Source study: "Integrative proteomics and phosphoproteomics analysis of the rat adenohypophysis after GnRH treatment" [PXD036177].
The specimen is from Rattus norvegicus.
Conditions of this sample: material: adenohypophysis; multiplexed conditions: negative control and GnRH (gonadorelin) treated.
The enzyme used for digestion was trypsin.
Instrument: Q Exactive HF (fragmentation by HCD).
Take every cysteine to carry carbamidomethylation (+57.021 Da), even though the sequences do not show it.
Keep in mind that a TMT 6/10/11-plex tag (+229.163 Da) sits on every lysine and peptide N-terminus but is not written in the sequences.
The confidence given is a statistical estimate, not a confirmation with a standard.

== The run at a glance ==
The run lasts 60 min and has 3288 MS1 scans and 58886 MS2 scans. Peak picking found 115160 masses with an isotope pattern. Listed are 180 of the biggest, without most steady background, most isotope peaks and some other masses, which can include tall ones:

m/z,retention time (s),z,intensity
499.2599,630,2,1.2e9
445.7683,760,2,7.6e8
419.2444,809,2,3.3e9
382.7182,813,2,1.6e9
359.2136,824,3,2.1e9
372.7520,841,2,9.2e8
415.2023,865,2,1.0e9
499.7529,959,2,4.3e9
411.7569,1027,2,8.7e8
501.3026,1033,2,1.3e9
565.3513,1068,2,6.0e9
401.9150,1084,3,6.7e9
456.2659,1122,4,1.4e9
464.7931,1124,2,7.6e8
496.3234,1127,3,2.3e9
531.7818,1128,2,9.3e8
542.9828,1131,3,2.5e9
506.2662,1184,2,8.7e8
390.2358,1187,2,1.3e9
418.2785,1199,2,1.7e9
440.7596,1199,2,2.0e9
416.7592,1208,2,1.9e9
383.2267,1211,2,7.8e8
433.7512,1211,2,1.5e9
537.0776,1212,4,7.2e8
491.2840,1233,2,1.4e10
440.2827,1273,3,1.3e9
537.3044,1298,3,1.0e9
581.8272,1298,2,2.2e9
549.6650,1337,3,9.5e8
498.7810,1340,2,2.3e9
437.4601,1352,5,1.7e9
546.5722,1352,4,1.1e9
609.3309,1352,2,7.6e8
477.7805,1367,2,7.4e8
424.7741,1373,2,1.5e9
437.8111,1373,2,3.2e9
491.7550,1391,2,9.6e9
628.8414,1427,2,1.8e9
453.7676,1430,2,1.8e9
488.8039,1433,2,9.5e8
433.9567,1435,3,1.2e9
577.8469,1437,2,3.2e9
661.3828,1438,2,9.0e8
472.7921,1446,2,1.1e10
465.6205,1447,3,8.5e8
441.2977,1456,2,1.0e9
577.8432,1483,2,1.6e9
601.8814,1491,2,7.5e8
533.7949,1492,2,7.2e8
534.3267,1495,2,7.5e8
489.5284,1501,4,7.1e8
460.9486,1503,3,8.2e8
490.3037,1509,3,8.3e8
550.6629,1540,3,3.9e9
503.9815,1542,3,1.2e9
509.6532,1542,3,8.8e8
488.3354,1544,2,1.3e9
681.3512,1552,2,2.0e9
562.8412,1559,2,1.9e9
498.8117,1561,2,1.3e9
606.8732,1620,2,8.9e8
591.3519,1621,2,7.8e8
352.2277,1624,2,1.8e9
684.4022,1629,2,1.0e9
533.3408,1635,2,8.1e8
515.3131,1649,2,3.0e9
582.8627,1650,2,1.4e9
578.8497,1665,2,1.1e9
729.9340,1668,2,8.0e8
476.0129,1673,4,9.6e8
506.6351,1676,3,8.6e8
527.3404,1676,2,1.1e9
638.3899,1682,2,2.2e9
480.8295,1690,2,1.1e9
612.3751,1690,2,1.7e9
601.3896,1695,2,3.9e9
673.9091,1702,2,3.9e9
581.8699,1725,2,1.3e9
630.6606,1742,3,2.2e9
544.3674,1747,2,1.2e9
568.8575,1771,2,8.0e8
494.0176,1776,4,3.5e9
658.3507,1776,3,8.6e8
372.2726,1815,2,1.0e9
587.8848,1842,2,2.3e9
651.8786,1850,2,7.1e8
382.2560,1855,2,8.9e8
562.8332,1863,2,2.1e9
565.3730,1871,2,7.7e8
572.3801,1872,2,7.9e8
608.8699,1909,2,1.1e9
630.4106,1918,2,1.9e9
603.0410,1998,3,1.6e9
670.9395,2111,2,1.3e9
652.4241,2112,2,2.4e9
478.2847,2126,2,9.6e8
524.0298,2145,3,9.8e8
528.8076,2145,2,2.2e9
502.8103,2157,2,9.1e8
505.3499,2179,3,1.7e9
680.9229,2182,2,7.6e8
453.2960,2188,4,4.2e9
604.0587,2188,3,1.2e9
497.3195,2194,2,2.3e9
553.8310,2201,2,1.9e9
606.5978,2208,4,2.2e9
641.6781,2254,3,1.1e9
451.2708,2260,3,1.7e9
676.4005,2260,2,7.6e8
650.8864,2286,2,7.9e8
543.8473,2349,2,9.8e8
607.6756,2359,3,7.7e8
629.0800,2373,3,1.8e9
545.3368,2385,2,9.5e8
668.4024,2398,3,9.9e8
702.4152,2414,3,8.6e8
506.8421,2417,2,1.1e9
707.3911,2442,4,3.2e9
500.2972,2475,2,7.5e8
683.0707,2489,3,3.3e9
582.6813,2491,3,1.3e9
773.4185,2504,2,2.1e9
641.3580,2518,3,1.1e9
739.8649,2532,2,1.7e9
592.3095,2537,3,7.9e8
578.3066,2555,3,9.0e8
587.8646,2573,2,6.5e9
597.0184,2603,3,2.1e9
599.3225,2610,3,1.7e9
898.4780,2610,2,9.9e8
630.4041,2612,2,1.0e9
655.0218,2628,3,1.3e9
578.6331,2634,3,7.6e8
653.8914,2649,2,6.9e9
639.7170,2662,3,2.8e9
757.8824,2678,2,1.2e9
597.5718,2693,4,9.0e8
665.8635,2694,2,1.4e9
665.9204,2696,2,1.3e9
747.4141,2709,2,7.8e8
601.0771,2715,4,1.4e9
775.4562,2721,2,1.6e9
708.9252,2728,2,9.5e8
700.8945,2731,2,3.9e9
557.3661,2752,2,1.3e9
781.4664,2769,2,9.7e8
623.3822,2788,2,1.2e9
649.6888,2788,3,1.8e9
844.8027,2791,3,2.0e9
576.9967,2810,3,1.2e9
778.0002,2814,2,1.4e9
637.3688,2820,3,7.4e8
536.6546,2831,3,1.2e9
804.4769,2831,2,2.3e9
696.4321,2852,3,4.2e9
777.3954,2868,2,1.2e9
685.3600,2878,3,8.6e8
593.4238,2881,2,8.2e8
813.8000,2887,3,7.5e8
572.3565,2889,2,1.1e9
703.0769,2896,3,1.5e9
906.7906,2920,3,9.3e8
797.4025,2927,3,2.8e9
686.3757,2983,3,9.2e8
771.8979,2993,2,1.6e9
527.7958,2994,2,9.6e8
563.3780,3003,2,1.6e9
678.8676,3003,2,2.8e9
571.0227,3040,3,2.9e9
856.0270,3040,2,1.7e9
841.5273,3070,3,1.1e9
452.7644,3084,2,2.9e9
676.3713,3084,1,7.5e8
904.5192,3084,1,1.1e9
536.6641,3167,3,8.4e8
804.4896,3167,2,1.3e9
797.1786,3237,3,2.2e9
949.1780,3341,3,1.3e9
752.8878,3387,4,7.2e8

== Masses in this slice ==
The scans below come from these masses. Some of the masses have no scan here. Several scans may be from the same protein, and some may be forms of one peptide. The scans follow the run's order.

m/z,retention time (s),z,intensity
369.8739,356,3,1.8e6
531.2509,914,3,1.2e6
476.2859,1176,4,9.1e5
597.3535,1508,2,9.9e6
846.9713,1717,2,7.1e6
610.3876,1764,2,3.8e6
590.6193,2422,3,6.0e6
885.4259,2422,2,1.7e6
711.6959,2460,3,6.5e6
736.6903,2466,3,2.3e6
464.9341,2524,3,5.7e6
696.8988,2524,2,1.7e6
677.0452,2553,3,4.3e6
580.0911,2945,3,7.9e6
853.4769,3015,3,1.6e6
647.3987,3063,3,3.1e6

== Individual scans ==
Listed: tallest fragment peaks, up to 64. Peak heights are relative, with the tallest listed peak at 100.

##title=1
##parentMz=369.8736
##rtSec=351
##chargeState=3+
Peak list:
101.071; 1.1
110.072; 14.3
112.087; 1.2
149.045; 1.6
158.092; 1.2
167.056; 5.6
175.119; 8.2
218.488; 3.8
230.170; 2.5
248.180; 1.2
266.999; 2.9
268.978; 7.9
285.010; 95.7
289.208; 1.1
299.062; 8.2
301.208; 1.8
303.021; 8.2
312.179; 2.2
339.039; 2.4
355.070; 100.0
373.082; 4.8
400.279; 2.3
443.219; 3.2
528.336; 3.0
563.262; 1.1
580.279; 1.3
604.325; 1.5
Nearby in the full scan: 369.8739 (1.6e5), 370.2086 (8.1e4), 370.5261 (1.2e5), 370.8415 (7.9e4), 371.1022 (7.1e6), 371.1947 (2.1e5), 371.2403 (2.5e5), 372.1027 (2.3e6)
Likeliest peptide: AVQHMHR
Probability correct: 90%
Runners-up: none in contention
Source protein: Cyclin-G-associated kinase (Gak, P97874)
Ions assigned: 110.07 is Imm-H | 175.12 is y1 | 443.22 is y3 | 528.34 is b3 | 230.17 is tag ion | 400.28 is b2 | 312.18 is y2 | 301.21 is b1 | 580.28 is y4 | 112.09 is Imm-R-NH3 | 158.09 is y1-NH3 | 101.07 is Imm-Q

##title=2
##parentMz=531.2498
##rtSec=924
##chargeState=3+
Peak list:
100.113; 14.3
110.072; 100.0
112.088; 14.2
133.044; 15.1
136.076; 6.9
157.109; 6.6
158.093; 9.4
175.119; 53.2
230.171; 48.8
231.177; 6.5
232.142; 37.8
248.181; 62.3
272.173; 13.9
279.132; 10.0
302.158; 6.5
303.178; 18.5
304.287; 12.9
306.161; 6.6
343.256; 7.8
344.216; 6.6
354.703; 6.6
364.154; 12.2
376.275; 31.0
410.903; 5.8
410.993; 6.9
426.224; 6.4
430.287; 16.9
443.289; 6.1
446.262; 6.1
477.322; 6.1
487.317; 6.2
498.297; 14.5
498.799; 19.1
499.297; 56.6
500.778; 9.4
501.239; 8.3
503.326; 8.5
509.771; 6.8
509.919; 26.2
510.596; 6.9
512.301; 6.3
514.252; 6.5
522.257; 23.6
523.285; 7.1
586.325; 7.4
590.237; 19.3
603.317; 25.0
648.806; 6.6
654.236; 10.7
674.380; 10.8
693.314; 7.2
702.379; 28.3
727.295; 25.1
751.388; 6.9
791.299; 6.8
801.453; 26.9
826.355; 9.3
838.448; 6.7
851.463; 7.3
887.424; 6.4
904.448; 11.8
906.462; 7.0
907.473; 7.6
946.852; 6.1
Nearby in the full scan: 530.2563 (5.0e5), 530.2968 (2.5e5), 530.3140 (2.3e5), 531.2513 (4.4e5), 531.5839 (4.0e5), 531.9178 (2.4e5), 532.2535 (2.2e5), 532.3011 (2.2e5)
Likeliest peptide: NVCVVHCM[Oxidation]DGR
Probability correct: 99%
Runners-up: none in contention
Source protein: Cyclin-G-associated kinase (Gak, P97874)
Ions assigned: 110.07 is Imm-H | 175.12 is y1 | 230.17 is tag ion | 232.14 is y2 | 702.38 is b4 | 801.45 is b5 | 509.92 is prec-CH4SO³⁺ | 727.30 is y6-CH4SO | 603.32 is b3 | 590.24 is y5-CH4SO | 133.04 is Imm-C(cam) | 112.09 is Imm-R-NH3 | 654.24 is y5 | 158.09 is y1-NH3 | 791.30 is y6 | 157.11 is y1-H2O | 344.22 is b1 | 443.29 is b2

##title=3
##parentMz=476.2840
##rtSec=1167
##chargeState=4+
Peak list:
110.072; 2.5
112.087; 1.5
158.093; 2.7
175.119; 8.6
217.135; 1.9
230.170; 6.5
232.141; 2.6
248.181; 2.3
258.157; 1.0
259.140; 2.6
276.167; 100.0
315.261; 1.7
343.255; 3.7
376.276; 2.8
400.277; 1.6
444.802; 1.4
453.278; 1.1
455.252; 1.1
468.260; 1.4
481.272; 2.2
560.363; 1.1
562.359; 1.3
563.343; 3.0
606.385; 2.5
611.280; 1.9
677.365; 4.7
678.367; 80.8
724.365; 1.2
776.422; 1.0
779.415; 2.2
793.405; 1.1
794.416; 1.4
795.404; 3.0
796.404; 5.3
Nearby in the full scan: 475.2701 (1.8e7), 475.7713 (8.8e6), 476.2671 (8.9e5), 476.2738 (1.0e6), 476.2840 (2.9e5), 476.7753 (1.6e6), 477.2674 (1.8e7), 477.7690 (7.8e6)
Likeliest peptide: ANM[Oxidation]PSKPAAPSK
Probability correct: 50%
Runners-up: none in contention
Source protein: Cytoskeleton-associated protein 5 (Ckap5, A0A8I6ALB1), if the peptide is right
Ions assigned: 230.17 is tag ion | 376.28 is y1 | 560.36 is y3

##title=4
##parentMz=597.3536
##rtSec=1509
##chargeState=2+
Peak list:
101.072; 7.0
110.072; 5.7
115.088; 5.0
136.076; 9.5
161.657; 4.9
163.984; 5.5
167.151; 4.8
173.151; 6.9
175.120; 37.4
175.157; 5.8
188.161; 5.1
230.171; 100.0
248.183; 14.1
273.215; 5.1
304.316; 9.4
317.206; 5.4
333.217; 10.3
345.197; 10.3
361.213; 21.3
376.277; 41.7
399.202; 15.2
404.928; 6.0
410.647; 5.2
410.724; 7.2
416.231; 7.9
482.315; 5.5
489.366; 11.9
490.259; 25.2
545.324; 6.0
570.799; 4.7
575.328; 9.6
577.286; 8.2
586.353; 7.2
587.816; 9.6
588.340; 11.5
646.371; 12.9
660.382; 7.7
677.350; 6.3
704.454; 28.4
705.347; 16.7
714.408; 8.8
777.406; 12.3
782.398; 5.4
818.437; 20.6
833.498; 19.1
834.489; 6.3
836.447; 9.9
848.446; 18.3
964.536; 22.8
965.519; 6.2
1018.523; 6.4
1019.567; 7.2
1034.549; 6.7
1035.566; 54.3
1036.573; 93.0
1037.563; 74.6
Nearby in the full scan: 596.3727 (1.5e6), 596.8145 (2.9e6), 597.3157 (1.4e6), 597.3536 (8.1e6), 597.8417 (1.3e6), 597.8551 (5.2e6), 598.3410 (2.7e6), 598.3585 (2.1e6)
Likeliest peptide: none found

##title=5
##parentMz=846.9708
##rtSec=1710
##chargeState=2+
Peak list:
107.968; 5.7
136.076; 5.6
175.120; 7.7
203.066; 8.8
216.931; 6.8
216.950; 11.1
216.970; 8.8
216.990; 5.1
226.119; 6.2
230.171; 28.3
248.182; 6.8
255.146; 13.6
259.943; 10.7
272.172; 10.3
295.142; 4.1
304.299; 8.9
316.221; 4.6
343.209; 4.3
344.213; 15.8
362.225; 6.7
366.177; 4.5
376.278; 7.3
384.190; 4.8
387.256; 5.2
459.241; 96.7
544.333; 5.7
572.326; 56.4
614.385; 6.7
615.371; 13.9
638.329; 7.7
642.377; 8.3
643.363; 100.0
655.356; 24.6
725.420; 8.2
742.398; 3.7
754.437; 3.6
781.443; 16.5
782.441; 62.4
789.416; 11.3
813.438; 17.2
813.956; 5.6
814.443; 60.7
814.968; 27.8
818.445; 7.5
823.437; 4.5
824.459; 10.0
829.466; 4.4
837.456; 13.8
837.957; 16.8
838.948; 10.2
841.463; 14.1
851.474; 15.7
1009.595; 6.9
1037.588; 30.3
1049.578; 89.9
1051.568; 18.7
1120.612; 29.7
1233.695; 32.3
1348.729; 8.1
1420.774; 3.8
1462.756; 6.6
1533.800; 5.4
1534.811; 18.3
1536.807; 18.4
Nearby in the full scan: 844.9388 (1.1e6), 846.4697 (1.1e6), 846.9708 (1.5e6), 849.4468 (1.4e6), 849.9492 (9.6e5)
Likeliest peptide: NDLAPTPVPQSAPR isolated at M+1
Probability correct: 99%
Runners-up: none in contention
Source protein: Eukaryotic translation initiation factor 2A (Eif2a, A0A8I6GH40)
Ions assigned: 643.36 is b4 | 459.24 is b2 | 1049.58 is y10 | 572.33 is b3 | 1233.70 is y12 | 1037.59 is b8 | 1120.61 is y11 | 230.17 is tag ion | 655.36 is y6 | 837.96 is prec-NH3²⁺ | 344.21 is b1 | 851.47 is y8 | 841.46 is b6 | 615.37 is a4 | 837.46 is prec-H2O²⁺ | 255.15 is y2-NH3 | 272.17 is y2 | 1348.73 is y13 | 175.12 is y1 | 638.33 is y6-NH3 | 1009.60 is a8 | 226.12 is internal-PQ | 544.33 is a3 | 384.19 is internal-PQSA | 316.22 is a1 | 343.21 is y3 | 1420.77 is b12

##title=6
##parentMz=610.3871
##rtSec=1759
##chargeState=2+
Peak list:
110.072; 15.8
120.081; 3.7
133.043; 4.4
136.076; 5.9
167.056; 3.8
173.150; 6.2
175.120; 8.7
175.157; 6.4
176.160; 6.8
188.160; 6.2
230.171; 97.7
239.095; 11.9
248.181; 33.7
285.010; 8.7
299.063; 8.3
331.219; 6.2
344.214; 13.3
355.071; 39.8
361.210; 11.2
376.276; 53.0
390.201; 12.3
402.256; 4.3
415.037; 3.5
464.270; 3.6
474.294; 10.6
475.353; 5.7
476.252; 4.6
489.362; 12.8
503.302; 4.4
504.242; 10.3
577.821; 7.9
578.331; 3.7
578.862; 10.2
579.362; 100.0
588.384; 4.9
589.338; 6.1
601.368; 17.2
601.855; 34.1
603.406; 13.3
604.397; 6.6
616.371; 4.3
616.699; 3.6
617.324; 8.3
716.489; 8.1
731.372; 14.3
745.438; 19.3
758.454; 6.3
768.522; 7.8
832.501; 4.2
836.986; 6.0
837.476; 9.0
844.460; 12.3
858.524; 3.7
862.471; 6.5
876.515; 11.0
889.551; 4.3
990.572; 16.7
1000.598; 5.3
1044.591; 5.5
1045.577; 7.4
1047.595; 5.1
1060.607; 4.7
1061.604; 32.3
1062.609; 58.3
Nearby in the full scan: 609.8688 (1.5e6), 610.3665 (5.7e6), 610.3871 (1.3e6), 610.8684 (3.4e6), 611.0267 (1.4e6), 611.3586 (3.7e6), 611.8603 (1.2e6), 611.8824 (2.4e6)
Likeliest peptide: TATLEVK
Probability correct: 90%
Runners-up: none in contention
Source protein: Poly (ADP-ribose) polymerase family, member 9 (Parp9, A0A8I6AD67)
Ions assigned: 230.17 is tag ion | 376.28 is y1 | 745.44 is b5 | 604.40 is y3 | 331.22 is b1 | 475.35 is y2 | 503.30 is b3 | 889.55 is y6 | 402.26 is b2

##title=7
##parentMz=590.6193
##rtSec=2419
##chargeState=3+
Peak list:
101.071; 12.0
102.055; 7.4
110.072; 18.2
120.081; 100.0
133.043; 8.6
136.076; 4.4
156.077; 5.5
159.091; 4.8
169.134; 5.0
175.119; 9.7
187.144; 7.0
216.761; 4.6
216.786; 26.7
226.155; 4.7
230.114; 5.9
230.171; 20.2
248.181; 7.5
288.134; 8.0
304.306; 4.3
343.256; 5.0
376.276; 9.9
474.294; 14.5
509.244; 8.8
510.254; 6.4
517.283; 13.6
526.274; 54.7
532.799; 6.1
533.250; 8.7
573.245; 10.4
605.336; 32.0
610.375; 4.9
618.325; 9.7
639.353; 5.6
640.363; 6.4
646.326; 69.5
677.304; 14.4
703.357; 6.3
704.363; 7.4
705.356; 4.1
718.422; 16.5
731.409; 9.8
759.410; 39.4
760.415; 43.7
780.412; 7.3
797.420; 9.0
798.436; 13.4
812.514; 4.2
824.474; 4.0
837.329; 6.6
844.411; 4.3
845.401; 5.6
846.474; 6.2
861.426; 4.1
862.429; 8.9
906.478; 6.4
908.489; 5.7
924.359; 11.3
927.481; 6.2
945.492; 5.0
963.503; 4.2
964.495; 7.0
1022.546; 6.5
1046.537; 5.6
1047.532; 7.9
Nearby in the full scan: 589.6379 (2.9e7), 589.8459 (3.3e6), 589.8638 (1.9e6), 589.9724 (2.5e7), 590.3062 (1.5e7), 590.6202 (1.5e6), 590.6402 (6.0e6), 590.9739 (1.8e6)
Likeliest peptide: LMMLQSCSGPTCR
Probability correct: 99%
Runners-up: none in contention
Source protein: N-acetylglucosamine-6-sulfatase (Gns, Q32KJ5)
Ions assigned: 605.34 is b3 | 230.17 is tag ion | 718.42 is b4 | 474.29 is b2 | 677.30 is y6 | 101.07 is Imm-Q | 924.36 is y8 | 573.25 is y5-NH3 | 175.12 is y1 | 533.25 is y4 | 133.04 is Imm-C(cam) | 837.33 is y7 | 846.47 is b5 | 343.26 is b1

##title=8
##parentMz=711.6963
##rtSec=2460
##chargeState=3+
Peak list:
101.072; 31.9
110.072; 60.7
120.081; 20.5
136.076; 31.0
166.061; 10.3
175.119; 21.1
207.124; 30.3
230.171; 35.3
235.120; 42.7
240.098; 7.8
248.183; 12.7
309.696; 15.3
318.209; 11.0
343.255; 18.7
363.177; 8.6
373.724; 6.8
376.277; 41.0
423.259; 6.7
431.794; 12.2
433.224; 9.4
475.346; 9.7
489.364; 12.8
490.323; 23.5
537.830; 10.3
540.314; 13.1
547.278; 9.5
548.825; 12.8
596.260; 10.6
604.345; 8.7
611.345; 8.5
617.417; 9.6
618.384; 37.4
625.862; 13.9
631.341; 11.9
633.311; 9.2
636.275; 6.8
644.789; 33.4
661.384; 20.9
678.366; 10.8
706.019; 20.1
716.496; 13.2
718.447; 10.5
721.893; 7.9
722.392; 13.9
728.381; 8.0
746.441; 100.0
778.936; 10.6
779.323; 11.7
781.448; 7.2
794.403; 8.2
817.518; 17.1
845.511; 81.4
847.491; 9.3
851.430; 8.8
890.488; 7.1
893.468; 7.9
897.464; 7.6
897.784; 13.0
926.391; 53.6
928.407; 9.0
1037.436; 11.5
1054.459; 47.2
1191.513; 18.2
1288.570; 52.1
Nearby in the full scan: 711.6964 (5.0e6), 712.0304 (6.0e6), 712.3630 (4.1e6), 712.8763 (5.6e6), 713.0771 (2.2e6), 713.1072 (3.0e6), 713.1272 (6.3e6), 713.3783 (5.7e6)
Likeliest peptide: LFQQVPHQFCNAVCR
Probability correct: 99%
Runners-up: none in contention
Source protein: Poly (ADP-ribose) polymerase family, member 9 (Parp9, A0A8I6AD67)
Ions assigned: 746.44 is b4 | 845.51 is b5 | 110.07 is Imm-H | 926.39 is y7 | 1288.57 is y10 | 1054.46 is y8 | 235.12 is internal-PH | 618.38 is b3 | 230.17 is tag ion | 644.79 is y10²⁺ | 101.07 is Imm-Q | 207.12 is internal-PH-CO | 490.32 is b2 | 175.12 is y1 | 120.08 is Imm-F | 706.02 is prec-NH3³⁺ | 343.26 is b1 | 1191.51 is y9 | 817.52 is a5 | 540.31 is b7²⁺ | 779.32 is y6 | 1037.44 is y8-NH3 | 596.26 is y9²⁺ | 718.45 is a4 | 604.35 is b8²⁺ | 363.18 is internal-PHQ | 636.28 is y10-NH3²⁺

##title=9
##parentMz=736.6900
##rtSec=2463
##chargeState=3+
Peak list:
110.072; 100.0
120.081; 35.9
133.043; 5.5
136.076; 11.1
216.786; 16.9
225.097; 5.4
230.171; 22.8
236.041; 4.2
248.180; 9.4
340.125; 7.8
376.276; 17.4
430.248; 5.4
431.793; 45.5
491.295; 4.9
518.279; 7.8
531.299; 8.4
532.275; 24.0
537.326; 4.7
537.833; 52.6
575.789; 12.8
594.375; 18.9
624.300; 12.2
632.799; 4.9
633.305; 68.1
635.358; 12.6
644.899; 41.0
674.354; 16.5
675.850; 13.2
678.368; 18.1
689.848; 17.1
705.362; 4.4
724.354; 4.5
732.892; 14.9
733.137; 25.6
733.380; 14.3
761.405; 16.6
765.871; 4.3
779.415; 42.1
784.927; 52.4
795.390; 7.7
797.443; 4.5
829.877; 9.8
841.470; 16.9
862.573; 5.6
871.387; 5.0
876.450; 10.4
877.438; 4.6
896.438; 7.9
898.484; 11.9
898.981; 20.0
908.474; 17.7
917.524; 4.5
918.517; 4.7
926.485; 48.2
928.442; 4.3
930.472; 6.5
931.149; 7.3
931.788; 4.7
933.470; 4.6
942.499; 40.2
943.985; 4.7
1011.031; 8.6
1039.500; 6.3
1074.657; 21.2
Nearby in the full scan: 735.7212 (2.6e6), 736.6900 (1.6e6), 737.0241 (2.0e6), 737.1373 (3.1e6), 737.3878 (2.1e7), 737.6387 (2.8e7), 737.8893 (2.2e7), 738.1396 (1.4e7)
Likeliest peptide: FNVDGNYCLTCGSDK
Probability correct: 90%
Runners-up: none in contention
Source protein: WD repeat domain-containing protein 83 (Wdr83, Q5BLX8)
Ions assigned: 120.08 is Imm-F | 230.17 is tag ion | 376.28 is y1 | 635.36 is y4 | 136.08 is Imm-Y | 876.45 is b6 | 896.44 is y6 | 795.39 is y5 | 1039.50 is b7 | 133.04 is Imm-C(cam) | 491.30 is y2

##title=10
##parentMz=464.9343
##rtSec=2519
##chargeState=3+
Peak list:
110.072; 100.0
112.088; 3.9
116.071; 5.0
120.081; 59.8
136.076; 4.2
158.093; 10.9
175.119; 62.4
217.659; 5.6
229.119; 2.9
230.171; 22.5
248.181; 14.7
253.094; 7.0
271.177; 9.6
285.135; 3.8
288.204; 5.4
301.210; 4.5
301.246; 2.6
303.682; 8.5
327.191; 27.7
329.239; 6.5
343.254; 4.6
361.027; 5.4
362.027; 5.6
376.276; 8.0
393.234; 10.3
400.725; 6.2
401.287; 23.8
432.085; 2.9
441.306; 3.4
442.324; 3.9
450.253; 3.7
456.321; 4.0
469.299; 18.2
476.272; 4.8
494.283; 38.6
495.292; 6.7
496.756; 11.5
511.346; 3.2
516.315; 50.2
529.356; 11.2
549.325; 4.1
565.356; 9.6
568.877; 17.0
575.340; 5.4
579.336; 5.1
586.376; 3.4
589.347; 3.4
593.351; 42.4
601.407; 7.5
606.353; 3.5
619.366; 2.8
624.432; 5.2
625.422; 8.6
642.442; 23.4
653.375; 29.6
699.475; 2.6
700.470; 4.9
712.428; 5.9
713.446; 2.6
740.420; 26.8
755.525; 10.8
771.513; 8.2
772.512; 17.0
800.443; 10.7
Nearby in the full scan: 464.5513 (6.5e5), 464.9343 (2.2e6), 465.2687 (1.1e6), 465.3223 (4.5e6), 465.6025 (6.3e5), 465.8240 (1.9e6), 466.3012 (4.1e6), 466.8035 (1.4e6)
Likeliest peptide: YTVFHDLIR
Probability correct: 99%
Runners-up: none in contention
Source protein: Cyclin-G-associated kinase (Gak, P97874)
Ions assigned: 110.07 is Imm-H | 175.12 is y1 | 120.08 is Imm-F | 516.32 is y4 | 593.35 is b3 | 494.28 is b2 | 653.38 is y5 | 327.19 is y5²⁺ | 740.42 is b4 | 401.29 is y3 | 230.17 is tag ion | 496.76 is b6²⁺ | 158.09 is y1-NH3 | 800.44 is y6 | 393.23 is b1 | 271.18 is y2-NH3 | 565.36 is a3 | 253.09 is internal-HD | 400.73 is y6²⁺ | 712.43 is a4 | 575.34 is b3-H2O | 288.20 is y2 | 476.27 is b2-H2O | 136.08 is Imm-Y | 112.09 is Imm-R-NH3 | 285.14 is internal-FH | 229.12 is internal-DL

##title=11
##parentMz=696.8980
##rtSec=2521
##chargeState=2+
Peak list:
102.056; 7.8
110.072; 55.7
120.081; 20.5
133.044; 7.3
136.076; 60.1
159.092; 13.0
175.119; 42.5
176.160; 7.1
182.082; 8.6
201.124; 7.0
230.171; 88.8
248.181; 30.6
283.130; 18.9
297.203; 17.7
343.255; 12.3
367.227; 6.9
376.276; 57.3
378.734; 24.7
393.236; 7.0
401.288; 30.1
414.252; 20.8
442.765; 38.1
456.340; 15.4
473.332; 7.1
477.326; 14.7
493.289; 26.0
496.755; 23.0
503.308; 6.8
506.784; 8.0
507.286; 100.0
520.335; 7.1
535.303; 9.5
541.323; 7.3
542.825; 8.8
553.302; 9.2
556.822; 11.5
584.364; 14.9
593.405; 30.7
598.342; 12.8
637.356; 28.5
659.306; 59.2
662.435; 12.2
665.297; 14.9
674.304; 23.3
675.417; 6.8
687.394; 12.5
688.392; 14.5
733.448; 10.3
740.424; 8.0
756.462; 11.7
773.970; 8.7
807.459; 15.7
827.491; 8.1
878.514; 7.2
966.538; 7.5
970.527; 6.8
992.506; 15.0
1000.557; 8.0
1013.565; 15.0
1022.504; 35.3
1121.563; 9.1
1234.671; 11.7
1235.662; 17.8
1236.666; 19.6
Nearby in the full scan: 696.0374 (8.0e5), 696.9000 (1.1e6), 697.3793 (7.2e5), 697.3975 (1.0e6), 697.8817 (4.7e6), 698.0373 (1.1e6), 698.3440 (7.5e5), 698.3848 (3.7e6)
Same neutral mass as scan 10, at another charge and at about the same time. Recurring here: that scan's b1, b4, b6²⁺, y1 and y3.
Likeliest peptide: YTVFHDLIR
Probability correct: 95%
Runners-up: none in contention
Source protein: Cyclin-G-associated kinase (Gak, P97874)
Ions assigned: 230.17 is tag ion | 136.08 is Imm-Y | 110.07 is Imm-H | 175.12 is y1 | 401.29 is y3 | 496.76 is b6²⁺ | 120.08 is Imm-F | 992.51 is b6 | 688.39 is prec-NH3²⁺ | 553.30 is b7²⁺ | 740.42 is b4 | 1000.56 is y8 | 393.24 is b1
Likely co-fragmented peptide: IQESYGDVYGICTK (3+), giving 376.28 is y1 | 477.33 is y2 | 637.36 is y3 | 687.39 is b4 | 807.46 is y5 | 970.53 is y6 | 1022.50 is b7

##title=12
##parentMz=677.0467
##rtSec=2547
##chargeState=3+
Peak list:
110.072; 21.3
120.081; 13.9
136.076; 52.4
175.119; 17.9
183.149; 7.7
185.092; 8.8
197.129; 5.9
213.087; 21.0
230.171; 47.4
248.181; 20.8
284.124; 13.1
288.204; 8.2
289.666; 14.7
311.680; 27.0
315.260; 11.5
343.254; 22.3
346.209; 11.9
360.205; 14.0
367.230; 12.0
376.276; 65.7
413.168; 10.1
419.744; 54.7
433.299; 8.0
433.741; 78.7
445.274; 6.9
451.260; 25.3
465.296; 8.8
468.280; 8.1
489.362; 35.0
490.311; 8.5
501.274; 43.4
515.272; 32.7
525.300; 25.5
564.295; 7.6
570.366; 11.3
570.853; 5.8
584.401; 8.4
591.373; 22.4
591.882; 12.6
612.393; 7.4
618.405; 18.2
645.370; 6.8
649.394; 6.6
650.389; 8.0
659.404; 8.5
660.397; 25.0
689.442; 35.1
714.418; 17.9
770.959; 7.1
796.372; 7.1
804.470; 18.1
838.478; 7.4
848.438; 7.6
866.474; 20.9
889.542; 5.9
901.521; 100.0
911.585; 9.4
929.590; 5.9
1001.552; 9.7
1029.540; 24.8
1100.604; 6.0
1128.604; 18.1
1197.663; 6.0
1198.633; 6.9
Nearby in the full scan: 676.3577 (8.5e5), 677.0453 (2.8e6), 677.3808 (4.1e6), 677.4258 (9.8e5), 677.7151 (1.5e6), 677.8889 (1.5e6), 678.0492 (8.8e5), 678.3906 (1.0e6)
Likeliest peptide: HTGPPFYVPDAELK
Probability correct: 99%
Runners-up: none in contention
Source protein: Thiopurine S-methyltransferase (Tpmt, Q9Z0T0)
Ions assigned: 901.52 is y6 | 433.74 is b6²⁺ | 376.28 is y1 | 136.08 is Imm-Y | 230.17 is tag ion | 689.44 is y4 | 489.36 is y2 | 515.27 is b7²⁺ | 311.68 is b4²⁺ | 525.30 is b3 | 451.26 is y6²⁺ | 1029.54 is b7 | 110.07 is Imm-H | 213.09 is internal-PD | 866.47 is b6 | 618.41 is y3 | 804.47 is y5 | 1128.60 is b8 | 360.21 is b5²⁺ | 120.08 is Imm-F | 284.12 is internal-PDA | 367.23 is b1 | 413.17 is internal-PDAE | 185.09 is internal-PD-CO | 468.28 is b2 | 838.48 is a6 | 197.13 is internal-VP

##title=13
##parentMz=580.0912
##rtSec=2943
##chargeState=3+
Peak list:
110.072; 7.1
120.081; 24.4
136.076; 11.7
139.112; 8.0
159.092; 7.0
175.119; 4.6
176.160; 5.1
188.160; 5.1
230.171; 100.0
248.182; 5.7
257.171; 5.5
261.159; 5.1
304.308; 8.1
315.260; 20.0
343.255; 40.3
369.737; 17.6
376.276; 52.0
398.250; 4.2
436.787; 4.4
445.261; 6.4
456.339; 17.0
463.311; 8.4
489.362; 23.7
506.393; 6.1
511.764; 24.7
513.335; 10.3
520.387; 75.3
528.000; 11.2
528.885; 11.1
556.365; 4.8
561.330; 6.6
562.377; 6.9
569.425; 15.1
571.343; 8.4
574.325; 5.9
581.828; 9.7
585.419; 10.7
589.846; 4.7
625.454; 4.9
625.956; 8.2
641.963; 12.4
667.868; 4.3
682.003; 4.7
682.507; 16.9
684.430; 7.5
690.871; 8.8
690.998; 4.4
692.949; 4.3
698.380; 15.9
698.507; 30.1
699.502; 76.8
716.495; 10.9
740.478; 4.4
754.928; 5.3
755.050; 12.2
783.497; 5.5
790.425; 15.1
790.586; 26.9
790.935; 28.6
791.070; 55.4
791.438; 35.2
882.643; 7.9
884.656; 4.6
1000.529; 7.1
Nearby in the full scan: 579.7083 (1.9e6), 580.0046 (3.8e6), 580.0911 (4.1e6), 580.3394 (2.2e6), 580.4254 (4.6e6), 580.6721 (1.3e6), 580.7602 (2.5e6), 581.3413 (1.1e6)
Likeliest peptide: IILLKPIIK
Probability correct: 99%
Runners-up: none in contention
Source protein: Cytoskeleton-associated protein 5 (Ckap5, A0A8I6ALB1)
Ions assigned: 230.17 is tag ion | 699.50 is y4 | 520.39 is b5²⁺ | 376.28 is y1 | 343.26 is b1 | 698.51 is y8²⁺ | 489.36 is y2 | 315.26 is a1 | 456.34 is b2 | 682.51 is b4 | 569.43 is b3 | 641.96 is y7²⁺ | 528.89 is y5²⁺ | 585.42 is y6²⁺ | 625.45 is b7²⁺ | 682.00 is b8²⁺

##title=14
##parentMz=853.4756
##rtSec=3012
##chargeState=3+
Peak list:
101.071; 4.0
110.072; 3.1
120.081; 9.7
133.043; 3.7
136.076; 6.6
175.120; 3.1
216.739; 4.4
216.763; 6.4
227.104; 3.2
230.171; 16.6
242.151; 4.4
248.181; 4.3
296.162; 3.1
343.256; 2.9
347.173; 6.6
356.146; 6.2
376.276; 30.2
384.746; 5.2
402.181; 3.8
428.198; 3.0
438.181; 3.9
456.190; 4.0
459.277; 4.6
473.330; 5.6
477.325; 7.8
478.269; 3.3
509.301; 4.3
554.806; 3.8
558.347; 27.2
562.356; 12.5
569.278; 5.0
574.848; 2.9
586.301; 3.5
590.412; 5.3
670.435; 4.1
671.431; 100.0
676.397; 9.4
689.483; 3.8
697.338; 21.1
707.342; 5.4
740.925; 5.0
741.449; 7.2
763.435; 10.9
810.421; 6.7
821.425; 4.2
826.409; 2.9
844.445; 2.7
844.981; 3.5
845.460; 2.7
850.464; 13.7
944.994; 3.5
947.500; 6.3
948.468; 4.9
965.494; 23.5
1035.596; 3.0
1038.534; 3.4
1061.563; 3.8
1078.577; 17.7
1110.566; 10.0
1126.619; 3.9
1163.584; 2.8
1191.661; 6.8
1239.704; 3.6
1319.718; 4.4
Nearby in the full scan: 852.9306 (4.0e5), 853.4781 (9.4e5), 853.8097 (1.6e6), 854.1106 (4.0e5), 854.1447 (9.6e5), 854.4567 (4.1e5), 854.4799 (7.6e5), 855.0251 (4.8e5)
Likeliest peptide: ASAVLPPTCIQLLDSSNWK
Probability correct: 99%
Runners-up: none in contention
Source protein: Cytoskeleton-associated protein 5 (Ckap5, A0A8I6ALB1)
Ions assigned: 671.43 is b5 | 376.28 is y1 | 558.35 is b4 | 965.49 is y6 | 697.34 is internal-PPTCIQ | 1078.58 is y7 | 230.17 is tag ion | 850.46 is y5 | 562.36 is y2 | 763.44 is y4 | 676.40 is y3 | 1191.66 is y8 | 569.28 is internal-PPTCI | 948.47 is y6-NH3 | 459.28 is b3 | 1319.72 is y9 | 242.15 is internal-IQ | 456.19 is internal-PPTC | 101.07 is Imm-Q | 1126.62 is b9 | 402.18 is internal-CIQ | 133.04 is Imm-C(cam) | 1239.70 is b10 | 296.16 is internal-PPT

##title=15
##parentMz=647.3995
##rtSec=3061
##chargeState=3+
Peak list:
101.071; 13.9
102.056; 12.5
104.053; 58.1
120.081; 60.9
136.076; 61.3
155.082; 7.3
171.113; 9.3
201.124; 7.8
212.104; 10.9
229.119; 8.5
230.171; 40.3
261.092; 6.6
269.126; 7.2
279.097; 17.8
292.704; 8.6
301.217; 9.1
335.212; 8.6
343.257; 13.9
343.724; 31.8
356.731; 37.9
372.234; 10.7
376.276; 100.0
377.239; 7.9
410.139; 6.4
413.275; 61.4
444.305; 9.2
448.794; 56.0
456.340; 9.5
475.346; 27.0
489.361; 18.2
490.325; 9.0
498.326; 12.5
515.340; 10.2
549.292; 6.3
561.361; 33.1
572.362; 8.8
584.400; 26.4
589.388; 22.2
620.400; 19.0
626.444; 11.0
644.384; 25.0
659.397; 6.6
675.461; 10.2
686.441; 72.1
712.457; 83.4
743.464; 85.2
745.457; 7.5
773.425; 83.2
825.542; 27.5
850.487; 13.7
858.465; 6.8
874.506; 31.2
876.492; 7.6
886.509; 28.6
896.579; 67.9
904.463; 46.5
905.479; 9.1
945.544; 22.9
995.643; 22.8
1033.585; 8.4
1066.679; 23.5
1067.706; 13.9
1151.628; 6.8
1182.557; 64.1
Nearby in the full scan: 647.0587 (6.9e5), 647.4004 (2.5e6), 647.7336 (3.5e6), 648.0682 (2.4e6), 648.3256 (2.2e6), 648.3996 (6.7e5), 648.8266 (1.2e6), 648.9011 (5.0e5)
Likeliest peptide: ILQQLAVAMGPNVK
Probability correct: 99%
Runners-up: none in contention
Source protein: Cytoskeleton-associated protein 5 (Ckap5, A0A8I6ALB1)
Ions assigned: 376.28 is y1 | 743.46 is y5 | 712.46 is b4 | 686.44 is y4 | 896.58 is b6 | 104.05 is Imm-M | 230.17 is tag ion | 343.72 is y4²⁺ | 874.51 is y6 | 825.54 is b5 | 475.35 is y2 | 584.40 is b3 | 1066.68 is b8 | 945.54 is y7 | 995.64 is b7 | 589.39 is y3 | 343.26 is b1 | 101.07 is Imm-Q | 212.10 is internal-PN | 372.23 is y5²⁺ | 456.34 is b2 | 171.11 is internal-AV | 572.36 is y3-NH3 | 335.21 is y4-NH3²⁺ | 155.08 is internal-GP | 269.13 is internal-GPN

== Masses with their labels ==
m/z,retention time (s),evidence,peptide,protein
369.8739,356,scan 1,AVQHMHR,Gak
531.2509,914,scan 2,NVCVVHCM[Oxidation]DGR,Gak
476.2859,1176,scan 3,ANM[Oxidation]PSKPAAPSK (uncertain),"Ckap5, if the peptide is right"
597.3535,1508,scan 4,unassigned,-
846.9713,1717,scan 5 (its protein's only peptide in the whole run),NDLAPTPVPQSAPR isolated at M+1,Eif2a (rests on one peptide)
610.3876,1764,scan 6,TATLEVK,Parp9
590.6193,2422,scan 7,LMMLQSCSGPTCR,Gns
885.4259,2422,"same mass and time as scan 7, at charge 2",LMMLQSCSGPTCR,Gns
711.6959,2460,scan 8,LFQQVPHQFCNAVCR,Parp9
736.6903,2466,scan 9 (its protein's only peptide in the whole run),FNVDGNYCLTCGSDK,Wdr83 (rests on one peptide)
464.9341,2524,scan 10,YTVFHDLIR,Gak
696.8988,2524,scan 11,YTVFHDLIR,Gak
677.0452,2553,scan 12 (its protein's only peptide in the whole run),HTGPPFYVPDAELK,Tpmt (rests on one peptide)
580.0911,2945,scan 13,IILLKPIIK,Ckap5
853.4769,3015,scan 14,ASAVLPPTCIQLLDSSNWK,Ckap5
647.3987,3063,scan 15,ILQQLAVAMGPNVK,Ckap5

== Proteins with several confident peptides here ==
- Scans 1, 2, 10 and 11: 3 peptides of Cyclin-G-associated kinase (Gak, P97874). These scans cover residues 158-164, 285-293 and 500-510 of its 1305 residues.
- Scans 6 and 8: 2 peptides of Poly (ADP-ribose) polymerase family, member 9 (Parp9, A0A8I6AD67). These scans cover residues 653-659 and 774-788 of its 930 residues.
- Scans 13, 14 and 15: 3 peptides of Cytoskeleton-associated protein 5 (Ckap5, A0A8I6ALB1). These scans cover residues 159-167, 596-614 and 923-936 of its 2040 residues. Scan 3 may belong here too.